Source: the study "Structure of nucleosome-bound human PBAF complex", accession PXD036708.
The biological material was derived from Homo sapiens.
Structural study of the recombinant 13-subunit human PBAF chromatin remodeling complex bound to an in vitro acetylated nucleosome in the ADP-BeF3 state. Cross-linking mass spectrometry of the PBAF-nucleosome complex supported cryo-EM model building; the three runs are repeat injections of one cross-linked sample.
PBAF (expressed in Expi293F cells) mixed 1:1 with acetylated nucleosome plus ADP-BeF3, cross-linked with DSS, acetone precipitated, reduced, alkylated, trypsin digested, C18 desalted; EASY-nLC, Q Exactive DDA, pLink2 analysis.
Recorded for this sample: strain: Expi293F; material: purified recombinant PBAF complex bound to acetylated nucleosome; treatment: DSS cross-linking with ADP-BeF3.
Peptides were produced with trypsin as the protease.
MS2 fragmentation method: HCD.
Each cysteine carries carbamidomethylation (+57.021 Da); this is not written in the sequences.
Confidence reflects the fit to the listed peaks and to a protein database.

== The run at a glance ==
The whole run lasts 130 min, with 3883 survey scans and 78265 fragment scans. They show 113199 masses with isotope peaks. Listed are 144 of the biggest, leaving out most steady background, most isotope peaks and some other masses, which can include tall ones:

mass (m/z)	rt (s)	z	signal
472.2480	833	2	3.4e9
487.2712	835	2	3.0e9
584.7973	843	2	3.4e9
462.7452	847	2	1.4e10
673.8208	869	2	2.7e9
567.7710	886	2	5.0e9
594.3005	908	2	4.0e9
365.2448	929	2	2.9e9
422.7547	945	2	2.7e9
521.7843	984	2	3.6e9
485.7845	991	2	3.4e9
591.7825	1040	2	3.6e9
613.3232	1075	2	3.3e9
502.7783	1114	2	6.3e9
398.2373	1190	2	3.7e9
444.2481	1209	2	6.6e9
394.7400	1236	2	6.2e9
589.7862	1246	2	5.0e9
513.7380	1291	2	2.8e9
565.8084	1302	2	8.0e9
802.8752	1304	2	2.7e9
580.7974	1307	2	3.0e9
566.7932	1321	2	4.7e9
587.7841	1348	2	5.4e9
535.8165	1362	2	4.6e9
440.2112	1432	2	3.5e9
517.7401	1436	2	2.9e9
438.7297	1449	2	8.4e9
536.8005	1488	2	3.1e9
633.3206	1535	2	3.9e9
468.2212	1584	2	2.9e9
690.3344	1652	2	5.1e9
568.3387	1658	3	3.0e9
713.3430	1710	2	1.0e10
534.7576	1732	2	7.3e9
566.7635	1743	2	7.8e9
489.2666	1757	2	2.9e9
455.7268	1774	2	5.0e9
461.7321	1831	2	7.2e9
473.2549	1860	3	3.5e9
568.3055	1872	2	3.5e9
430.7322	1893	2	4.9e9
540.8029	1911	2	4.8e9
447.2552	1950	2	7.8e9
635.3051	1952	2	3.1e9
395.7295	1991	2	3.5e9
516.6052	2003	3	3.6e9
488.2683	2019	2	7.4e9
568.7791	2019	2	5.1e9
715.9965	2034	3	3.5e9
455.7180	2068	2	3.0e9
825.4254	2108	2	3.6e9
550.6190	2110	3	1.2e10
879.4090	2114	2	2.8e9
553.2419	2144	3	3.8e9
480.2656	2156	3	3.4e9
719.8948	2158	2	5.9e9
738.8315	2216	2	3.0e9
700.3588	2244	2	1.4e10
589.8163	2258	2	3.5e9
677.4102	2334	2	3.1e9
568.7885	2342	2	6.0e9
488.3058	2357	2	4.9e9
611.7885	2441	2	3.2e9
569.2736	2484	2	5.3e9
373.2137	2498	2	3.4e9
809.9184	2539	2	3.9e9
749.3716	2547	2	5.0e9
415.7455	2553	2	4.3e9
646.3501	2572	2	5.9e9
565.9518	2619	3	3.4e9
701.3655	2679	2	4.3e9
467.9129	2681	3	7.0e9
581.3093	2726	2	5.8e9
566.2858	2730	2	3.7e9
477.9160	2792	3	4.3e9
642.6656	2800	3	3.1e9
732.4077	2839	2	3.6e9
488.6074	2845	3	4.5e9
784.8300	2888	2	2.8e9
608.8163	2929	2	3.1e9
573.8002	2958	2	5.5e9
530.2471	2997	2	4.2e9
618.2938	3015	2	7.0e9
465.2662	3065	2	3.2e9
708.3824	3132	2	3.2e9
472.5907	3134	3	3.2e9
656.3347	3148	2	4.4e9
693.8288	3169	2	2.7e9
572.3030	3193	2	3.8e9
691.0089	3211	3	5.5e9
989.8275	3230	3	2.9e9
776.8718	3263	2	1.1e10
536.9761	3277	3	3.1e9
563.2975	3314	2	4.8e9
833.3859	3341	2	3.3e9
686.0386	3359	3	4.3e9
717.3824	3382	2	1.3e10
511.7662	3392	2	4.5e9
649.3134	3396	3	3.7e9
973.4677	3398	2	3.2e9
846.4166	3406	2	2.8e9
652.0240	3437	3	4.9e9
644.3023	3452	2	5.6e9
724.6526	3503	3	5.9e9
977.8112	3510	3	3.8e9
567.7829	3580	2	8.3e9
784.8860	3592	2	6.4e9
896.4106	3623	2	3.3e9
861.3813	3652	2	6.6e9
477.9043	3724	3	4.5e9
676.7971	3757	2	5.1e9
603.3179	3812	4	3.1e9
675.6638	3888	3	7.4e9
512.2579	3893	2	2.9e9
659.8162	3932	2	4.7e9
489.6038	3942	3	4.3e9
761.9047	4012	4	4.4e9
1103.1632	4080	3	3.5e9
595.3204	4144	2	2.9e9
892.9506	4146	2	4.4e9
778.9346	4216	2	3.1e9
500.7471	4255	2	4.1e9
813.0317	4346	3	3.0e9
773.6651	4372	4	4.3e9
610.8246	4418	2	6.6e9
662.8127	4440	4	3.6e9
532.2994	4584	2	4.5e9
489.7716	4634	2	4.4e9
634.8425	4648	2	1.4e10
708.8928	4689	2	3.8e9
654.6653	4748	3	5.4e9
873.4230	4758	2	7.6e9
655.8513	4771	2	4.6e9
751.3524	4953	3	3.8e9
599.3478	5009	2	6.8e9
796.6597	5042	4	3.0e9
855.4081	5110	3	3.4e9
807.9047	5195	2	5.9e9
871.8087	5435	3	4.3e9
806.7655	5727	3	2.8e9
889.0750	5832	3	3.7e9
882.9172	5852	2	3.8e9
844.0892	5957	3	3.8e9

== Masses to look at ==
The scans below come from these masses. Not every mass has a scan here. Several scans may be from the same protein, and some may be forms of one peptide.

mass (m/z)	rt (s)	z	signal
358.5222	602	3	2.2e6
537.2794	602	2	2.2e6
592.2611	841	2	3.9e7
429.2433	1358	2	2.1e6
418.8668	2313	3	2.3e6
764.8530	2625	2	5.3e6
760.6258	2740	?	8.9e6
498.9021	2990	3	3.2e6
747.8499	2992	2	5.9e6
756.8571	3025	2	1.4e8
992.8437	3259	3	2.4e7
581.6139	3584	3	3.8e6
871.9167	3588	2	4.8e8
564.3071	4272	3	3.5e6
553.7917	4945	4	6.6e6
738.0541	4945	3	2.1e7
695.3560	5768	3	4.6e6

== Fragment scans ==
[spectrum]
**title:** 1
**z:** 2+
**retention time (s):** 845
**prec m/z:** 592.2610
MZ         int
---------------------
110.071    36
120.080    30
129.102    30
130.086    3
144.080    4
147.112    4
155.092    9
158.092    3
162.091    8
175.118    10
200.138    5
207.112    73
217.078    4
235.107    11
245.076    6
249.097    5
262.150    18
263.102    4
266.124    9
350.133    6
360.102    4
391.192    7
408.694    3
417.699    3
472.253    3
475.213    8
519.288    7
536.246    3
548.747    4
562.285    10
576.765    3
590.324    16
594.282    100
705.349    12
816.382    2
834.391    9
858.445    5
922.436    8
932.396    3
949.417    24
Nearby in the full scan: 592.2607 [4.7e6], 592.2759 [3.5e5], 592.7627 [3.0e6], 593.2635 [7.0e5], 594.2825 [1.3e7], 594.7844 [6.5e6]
Peaks accounted for: y1 +R = 175.118, y2 +S = 262.150, y3 +E = 391.192, y4 +K = 519.288, y5 +A = 590.324, y6 +D = 705.349, y7 +E = 834.391, y7^2+ = 417.699, y8 +D = 949.417, y8^2+ = 475.213, y9^2+ +F = 548.747, b2 +SF = 235.107, b3 +D = 350.133, y1-NH3 = 158.092, y7-H2O = 816.382, y7-H2O^2+ = 408.694, y8-NH3 = 932.396, a2 = 207.112, internal-AK = 200.138, internal-DE = 245.076, internal-FD = 263.102, internal-DED = 360.102, imm F = 120.080
Best candidate: SFDEDAKESR
Certainty: firm, 99%
Also possible: none
Protein: Chromatin-remodeling ATPase INO80 (INO80, Q9ULG1)

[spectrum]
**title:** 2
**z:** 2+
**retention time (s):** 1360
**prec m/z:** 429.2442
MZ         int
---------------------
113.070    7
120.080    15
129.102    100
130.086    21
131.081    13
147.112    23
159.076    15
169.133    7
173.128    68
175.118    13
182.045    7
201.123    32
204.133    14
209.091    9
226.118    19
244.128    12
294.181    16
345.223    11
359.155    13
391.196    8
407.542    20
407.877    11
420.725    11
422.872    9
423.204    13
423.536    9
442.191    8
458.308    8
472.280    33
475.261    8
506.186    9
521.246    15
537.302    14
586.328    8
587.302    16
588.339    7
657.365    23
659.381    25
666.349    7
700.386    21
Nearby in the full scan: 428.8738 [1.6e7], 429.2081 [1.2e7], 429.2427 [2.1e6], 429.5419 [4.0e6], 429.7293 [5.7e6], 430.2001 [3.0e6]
Peaks accounted for: y1 +R = 175.118, y5 = 586.328, y6 +A = 657.365, b2 +SL = 201.123, b7-NH3 = 666.349, a2 = 173.128
Best candidate: SLANPSIR
Certainty: fair, 80%
Also possible: none
Protein: Chromatin-remodeling ATPase INO80 (INO80, Q9ULG1), if the peptide is right

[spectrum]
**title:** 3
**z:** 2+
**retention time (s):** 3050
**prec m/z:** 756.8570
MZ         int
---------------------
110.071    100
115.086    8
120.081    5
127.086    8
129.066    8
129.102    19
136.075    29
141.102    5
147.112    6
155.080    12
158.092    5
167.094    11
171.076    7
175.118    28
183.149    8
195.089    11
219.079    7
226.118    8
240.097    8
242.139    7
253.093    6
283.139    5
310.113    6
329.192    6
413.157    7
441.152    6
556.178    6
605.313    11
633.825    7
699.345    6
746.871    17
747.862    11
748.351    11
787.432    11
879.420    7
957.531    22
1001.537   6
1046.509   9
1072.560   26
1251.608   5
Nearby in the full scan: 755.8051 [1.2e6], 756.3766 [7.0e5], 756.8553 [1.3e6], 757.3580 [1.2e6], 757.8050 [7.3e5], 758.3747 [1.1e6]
Peaks accounted for: y1 +R = 175.118, y6 = 787.432, y8 +GI = 957.531, y9 +D = 1072.560, y10^2+ +H = 605.313, y11^2+ +G = 633.825, y12^2+ +M = 699.345, b4 = 441.152, b5 +D = 556.178, y1-NH3 = 158.092, a2 = 219.079, a4 = 413.157, precursor-H2O^2+ = 747.862, precursor-NH3^2+ = 748.351, internal-GH-CO = 167.094, internal-GH = 195.089, internal-HD = 253.093, internal-GHD = 310.113, imm H = 110.071
Best candidate: DMGHDGIQEEILR
Certainty: firm, 99%
Also possible: none
Protein: Chromatin-remodeling ATPase INO80 (INO80, Q9ULG1)

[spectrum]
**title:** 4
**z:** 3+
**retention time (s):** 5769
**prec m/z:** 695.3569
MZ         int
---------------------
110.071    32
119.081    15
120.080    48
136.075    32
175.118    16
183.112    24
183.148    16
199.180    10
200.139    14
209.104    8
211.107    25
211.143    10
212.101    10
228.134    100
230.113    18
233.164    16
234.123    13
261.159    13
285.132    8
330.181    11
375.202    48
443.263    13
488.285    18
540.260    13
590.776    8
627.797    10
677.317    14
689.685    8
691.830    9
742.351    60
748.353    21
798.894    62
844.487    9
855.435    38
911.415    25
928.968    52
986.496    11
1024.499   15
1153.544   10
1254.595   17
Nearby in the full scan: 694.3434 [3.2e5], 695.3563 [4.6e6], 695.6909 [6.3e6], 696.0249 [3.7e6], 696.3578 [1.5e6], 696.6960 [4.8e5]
Peaks accounted for: y1 +R = 175.118, y4 +FMS = 540.260, y5 +H = 677.317, y6 +A = 748.353, y7 +Y = 911.415, y8 +L = 1024.499, y9 +E = 1153.544, y10 +T = 1254.595, y10^2+ = 627.797, y11^2+ +Q = 691.830, y12^2+ +T = 742.351, y13^2+ +I = 798.894, y14^2+ +L = 855.435, y15^2+ +F = 928.968, b2 +LN = 228.134, b3 +F = 375.202, b4 +L = 488.285, b2-NH3 = 211.107, a2 = 200.139, precursor-NH3^3+ = 689.685, internal-AH = 209.104, internal-TQ-H2O = 212.101, internal-TQ = 230.113, internal-FL-CO = 233.164, internal-FL = 261.159, internal-HF = 285.132, imm H = 110.071, imm F = 120.080, imm Y = 136.075
Best candidate: LNFLITQTELYAHFMSR
Certainty: firm, 99%
Also possible: none
Protein: Chromatin-remodeling ATPase INO80 (INO80, Q9ULG1)

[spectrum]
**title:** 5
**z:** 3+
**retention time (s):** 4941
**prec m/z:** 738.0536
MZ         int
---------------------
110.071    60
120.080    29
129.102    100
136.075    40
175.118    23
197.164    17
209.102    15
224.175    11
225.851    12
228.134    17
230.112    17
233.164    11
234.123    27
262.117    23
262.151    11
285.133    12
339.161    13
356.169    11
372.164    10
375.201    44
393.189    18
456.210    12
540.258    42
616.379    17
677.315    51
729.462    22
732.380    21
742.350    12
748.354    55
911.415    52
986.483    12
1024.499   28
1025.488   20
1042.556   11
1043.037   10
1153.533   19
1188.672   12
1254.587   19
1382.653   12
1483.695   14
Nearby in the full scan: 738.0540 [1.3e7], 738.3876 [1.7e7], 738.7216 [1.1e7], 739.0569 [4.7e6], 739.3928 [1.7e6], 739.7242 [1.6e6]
Compared with scan 4, this peptide measures about 128.09 Da heavier. Recurring here: scan 4's y4, y5, y6, y7, y8, y9, y10 and y12^2+. Moved by the same mass: that scan's b4 to 616.379 (b5 here).
Peaks accounted for: y1 +R = 175.118, y2 +S = 262.151, y3 +M = 393.189, y4 +F = 540.258, y5 +H = 677.315, y5^2+ = 339.161, y6 +A = 748.354, y7 +Y = 911.415, y7^2+ = 456.210, y8 +L = 1024.499, y9 +E = 1153.533, y10 +T = 1254.587, y11 +Q = 1382.653, y12 +T = 1483.695, y12^2+ = 742.350, b5 = 616.379, b6 +I = 729.462, y4-NH3^2+ = 262.117, b2-H2O = 224.175, precursor-NH3^3+ = 732.380, internal-AH = 209.102, internal-LN = 228.134, internal-TQ = 230.112, internal-HF = 285.133, internal-AHF = 356.169, internal-YAH = 372.164, internal-LNF = 375.201, imm H = 110.071, imm F = 120.080, imm Y = 136.075
Best candidate: KLNFLITQTELYAHFMSR
Certainty: firm, 99%
Also possible: none
Protein: Chromatin-remodeling ATPase INO80 (INO80, Q9ULG1)

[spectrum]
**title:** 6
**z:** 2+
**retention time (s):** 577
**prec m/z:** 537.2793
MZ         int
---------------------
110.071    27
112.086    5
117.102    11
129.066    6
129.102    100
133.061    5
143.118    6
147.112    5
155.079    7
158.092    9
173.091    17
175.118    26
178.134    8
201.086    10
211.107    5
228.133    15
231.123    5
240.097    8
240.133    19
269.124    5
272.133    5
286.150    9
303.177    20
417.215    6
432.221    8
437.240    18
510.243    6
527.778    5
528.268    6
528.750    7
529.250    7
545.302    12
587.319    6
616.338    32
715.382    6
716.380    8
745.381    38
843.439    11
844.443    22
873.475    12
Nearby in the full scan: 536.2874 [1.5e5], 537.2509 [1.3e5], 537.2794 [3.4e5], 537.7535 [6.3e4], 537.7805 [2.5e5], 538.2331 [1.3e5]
Peaks accounted for: y1 +R = 175.118, y2 +Q = 303.177, y3 +E = 432.221, y4 +L = 545.302, y5 +A = 616.338, y6 +E = 745.381, y7 +K = 873.475, y7^2+ = 437.240, b2 +AE = 201.086, y1-NH3 = 158.092, y2-NH3 = 286.150, a2 = 173.091, imm R-NH3 = 112.086
Best candidate: AEKEALEQR
Certainty: firm, 99%
Also possible: none
Protein: Chromatin-remodeling ATPase INO80 (INO80, Q9ULG1)

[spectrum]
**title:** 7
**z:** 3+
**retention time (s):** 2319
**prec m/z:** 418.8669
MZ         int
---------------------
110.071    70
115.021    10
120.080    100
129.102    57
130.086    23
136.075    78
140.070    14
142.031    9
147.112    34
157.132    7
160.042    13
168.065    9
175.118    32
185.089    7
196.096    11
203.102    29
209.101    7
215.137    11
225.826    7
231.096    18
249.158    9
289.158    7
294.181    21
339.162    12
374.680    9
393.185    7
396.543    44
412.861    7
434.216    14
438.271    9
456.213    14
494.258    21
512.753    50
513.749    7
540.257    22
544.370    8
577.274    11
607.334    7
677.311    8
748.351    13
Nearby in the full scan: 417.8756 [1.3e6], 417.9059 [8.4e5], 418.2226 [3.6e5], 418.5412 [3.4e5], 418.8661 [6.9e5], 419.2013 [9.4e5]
Compared with scan 4, this peptide measures about 829.47 Da lighter. Shared peaks include scan 4's y1, y4, y5 and y6.
Peaks accounted for: y1 +R = 175.118, y4 +FMS = 540.257, y5 +H = 677.311, y5^2+ = 339.162, y6 +A = 748.351, y6^2+ = 374.680, y7^2+ +Y = 456.213, y8^2+ +L = 512.753, y9^2+ +E = 577.274, b2 +TE = 231.096, a2 = 203.102, precursor-H2O^3+ = 412.861, internal-AH = 209.101, imm H = 110.071, imm F = 120.080, imm Y = 136.075
Best candidate: TELYAHFMSR
Certainty: firm, 99%
Also possible: none
Protein: Chromatin-remodeling ATPase INO80 (INO80, Q9ULG1)

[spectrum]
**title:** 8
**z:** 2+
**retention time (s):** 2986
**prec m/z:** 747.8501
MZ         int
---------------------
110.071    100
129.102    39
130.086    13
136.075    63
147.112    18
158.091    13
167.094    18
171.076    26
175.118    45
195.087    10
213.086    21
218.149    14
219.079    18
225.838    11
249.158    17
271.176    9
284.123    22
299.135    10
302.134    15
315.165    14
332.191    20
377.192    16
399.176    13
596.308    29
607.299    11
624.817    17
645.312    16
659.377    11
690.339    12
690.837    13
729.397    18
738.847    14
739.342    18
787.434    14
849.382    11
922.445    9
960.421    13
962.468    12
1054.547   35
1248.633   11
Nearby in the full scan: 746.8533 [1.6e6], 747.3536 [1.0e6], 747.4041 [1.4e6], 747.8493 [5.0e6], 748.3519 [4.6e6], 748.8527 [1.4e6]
Relative to scan 3, this peptide measures about 18.01 Da lighter. Recurring here: that scan's y1 and y6. Shifted by that mass, divided by the ion's charge: that scan's y9 to 1054.547, y10^2+ to 596.308, y11^2+ to 624.817, y12^2+ to 690.339.
Peaks accounted for: y1 +R = 175.118, y5 = 659.377, y6 +Q = 787.434, y9 +D[Dehydrated]GI = 1054.547, y10^2+ +H = 596.308, y11 +G = 1248.633, y11^2+ = 624.817, y12^2+ +M = 690.339, y1-NH3 = 158.091, y2-NH3 = 271.176, a2 = 219.079, precursor-H2O^2+ = 738.847, precursor-NH3^2+ = 739.342, internal-GH-CO = 167.094, internal-GH = 195.087, imm H = 110.071, y12^2+ isotope = 690.837
Best candidate: DMGHD[Dehydrated]GIQEEILR
Certainty: good, 85%
Also possible: none
Protein: Chromatin-remodeling ATPase INO80 (INO80, Q9ULG1)

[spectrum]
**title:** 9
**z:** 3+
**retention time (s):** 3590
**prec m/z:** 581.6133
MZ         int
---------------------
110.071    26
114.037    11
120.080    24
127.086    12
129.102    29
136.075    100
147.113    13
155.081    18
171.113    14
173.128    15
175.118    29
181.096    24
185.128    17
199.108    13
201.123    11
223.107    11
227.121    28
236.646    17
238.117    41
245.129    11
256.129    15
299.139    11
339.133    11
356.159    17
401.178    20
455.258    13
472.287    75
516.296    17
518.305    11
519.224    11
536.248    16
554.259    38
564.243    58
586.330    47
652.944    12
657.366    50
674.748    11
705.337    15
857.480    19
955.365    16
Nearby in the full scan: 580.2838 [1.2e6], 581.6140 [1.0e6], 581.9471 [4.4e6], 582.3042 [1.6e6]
Peaks accounted for: y1 +R = 175.118, y4 +PSI = 472.287, y4^2+ = 236.646, y5 +N = 586.330, y6 +A = 657.366, y8 +SL = 857.480, y4-NH3 = 455.258, internal-SL-CO = 173.128, internal-LA = 185.128, internal-SL = 201.123, imm F = 120.080, imm Y = 136.075
Best candidate: SGTGFGESYSLANPSIR
Certainty: good, 90%
Also possible: none
Protein: Chromatin-remodeling ATPase INO80 (INO80, Q9ULG1)

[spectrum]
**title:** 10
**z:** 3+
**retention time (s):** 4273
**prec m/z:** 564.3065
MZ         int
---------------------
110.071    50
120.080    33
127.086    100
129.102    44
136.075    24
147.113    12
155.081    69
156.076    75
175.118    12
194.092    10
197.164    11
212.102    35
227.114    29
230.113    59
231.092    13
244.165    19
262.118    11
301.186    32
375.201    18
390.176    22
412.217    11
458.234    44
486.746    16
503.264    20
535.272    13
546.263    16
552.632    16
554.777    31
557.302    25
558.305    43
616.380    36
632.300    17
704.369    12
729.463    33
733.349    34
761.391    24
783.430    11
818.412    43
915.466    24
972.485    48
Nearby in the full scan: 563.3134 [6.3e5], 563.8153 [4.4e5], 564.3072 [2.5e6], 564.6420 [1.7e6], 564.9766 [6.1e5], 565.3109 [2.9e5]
Against scan 5, the neutral mass is about 521.24 Da lighter. Recurring here: scan 5's b5 and b6. Shifted by that mass: that scan's y5 to 156.076 (y1 here), y6 to 227.114 (y2 here), y7 to 390.176 (y3 here), y8 to 503.264 (y4 here), y9 to 632.300 (y5 here).
Peaks accounted for: y1 +H = 156.076, y2 +A = 227.114, y3 +Y = 390.176, y4 +L = 503.264, y5 +E = 632.300, y6 +T = 733.349, b5 = 616.380, b6 +I = 729.463, precursor-H2O^3+ = 558.305, internal-LNF = 375.201, imm H = 110.071, imm F = 120.080, imm Y = 136.075
Best candidate: KLNFLITQTELYAH
Certainty: firm, 99%
Also possible: none
Protein: Chromatin-remodeling ATPase INO80 (INO80, Q9ULG1)

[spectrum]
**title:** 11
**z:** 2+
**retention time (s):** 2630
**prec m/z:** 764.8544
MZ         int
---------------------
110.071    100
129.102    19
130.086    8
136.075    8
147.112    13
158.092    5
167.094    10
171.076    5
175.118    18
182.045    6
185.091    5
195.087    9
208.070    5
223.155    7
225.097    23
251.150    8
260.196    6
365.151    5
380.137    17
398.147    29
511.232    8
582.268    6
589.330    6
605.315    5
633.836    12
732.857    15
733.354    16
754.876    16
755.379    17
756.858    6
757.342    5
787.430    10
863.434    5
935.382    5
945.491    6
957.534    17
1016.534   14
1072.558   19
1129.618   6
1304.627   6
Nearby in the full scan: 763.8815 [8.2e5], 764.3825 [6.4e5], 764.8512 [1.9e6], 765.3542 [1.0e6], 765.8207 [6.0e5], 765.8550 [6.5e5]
Compared with scan 3, this peptide measures about 15.99 Da heavier. Recurring here: scan 3's y1, y6, y8, y9 and y10^2+.
Peaks accounted for: y1 +R = 175.118, y6 = 787.430, y8 +GI = 957.534, y9 +D = 1072.558, y10^2+ +H = 605.315, y1-NH3 = 158.092, b9-CH4SO = 935.382, precursor-CH4SO^2+ = 732.857, imm H = 110.071, precursor-CH4SO^2+ isotope = 733.354
Best candidate: DM[Oxidation]GHDGIQEEILR
Certainty: firm, 99%
Also possible: none
Protein: Chromatin-remodeling ATPase INO80 (INO80, Q9ULG1)

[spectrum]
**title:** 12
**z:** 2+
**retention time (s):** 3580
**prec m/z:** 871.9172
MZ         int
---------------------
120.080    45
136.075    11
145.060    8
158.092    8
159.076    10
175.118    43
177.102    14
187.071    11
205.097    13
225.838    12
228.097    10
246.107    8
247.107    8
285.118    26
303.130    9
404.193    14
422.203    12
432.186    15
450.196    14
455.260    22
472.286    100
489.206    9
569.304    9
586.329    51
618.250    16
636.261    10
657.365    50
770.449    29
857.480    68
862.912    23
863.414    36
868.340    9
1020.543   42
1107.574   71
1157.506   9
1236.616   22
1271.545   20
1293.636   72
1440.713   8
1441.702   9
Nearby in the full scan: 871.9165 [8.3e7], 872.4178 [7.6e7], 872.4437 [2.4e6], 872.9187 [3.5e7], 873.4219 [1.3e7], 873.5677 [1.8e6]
Same neutral mass as scan 9, at another charge and at about the same time. Recurring here: scan 9's y1, y4, y5, y6 and y8.
Peaks accounted for: y1 +R = 175.118, y4 +PSI = 472.286, y5 +N = 586.329, y6 +A = 657.365, y7 +L = 770.449, y8 +S = 857.480, y9 +Y = 1020.543, y10 +S = 1107.574, y11 +E = 1236.616, y12 +G = 1293.636, y13 +F = 1440.713, b2 +SG = 145.060, b3 +T = 246.107, b4 +G = 303.130, b5 +F = 450.196, b7 +GE = 636.261, b12 = 1157.506, b13 +N = 1271.545, y1-NH3 = 158.092, y4-NH3 = 455.260, y5-NH3 = 569.304, b3-H2O = 228.097, b4-H2O = 285.118, b5-H2O = 432.186, b6-H2O = 489.206, b7-H2O = 618.250, b9-H2O = 868.340, a5 = 422.203, precursor-H2O^2+ = 862.912, internal-GT = 159.076, internal-GF-CO = 177.102, internal-GE = 187.071, internal-GF = 205.097, imm F = 120.080, imm Y = 136.075, precursor-H2O^2+ isotope = 863.414
Best candidate: SGTGFGESYSLANPSIR
Certainty: firm, 99%
Also possible: none
Protein: Chromatin-remodeling ATPase INO80 (INO80, Q9ULG1)

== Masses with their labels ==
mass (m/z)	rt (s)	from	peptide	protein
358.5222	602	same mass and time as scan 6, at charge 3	AEKEALEQR	INO80
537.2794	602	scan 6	AEKEALEQR	INO80
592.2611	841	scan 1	SFDEDAKESR	INO80
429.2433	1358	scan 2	SLANPSIR (uncertain)	INO80, if the peptide is right
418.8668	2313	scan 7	TELYAHFMSR	INO80
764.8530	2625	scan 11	DM[Oxidation]GHDGIQEEILR	INO80
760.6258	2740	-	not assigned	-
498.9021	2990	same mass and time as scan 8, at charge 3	DMGHD[Dehydrated]GIQEEILR	INO80
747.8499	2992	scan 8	DMGHD[Dehydrated]GIQEEILR	INO80
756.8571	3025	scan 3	DMGHDGIQEEILR	INO80
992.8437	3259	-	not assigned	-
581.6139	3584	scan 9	SGTGFGESYSLANPSIR	INO80
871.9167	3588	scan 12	SGTGFGESYSLANPSIR	INO80
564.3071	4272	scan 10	KLNFLITQTELYAH	INO80
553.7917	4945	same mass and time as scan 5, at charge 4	KLNFLITQTELYAHFMSR	INO80
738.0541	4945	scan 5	KLNFLITQTELYAHFMSR	INO80
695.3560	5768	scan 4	LNFLITQTELYAHFMSR	INO80

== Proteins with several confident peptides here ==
- Scans 1, 3, 4, 5, 6, 7, 8, 9, 10, 11 and 12: 8 peptides of Chromatin-remodeling ATPase INO80 (INO80, Q9ULG1). These scans cover residues 361-369, 384-401, 404-416, 468-477 and 487-503 of its 1556 residues. Scan 2 may belong here too.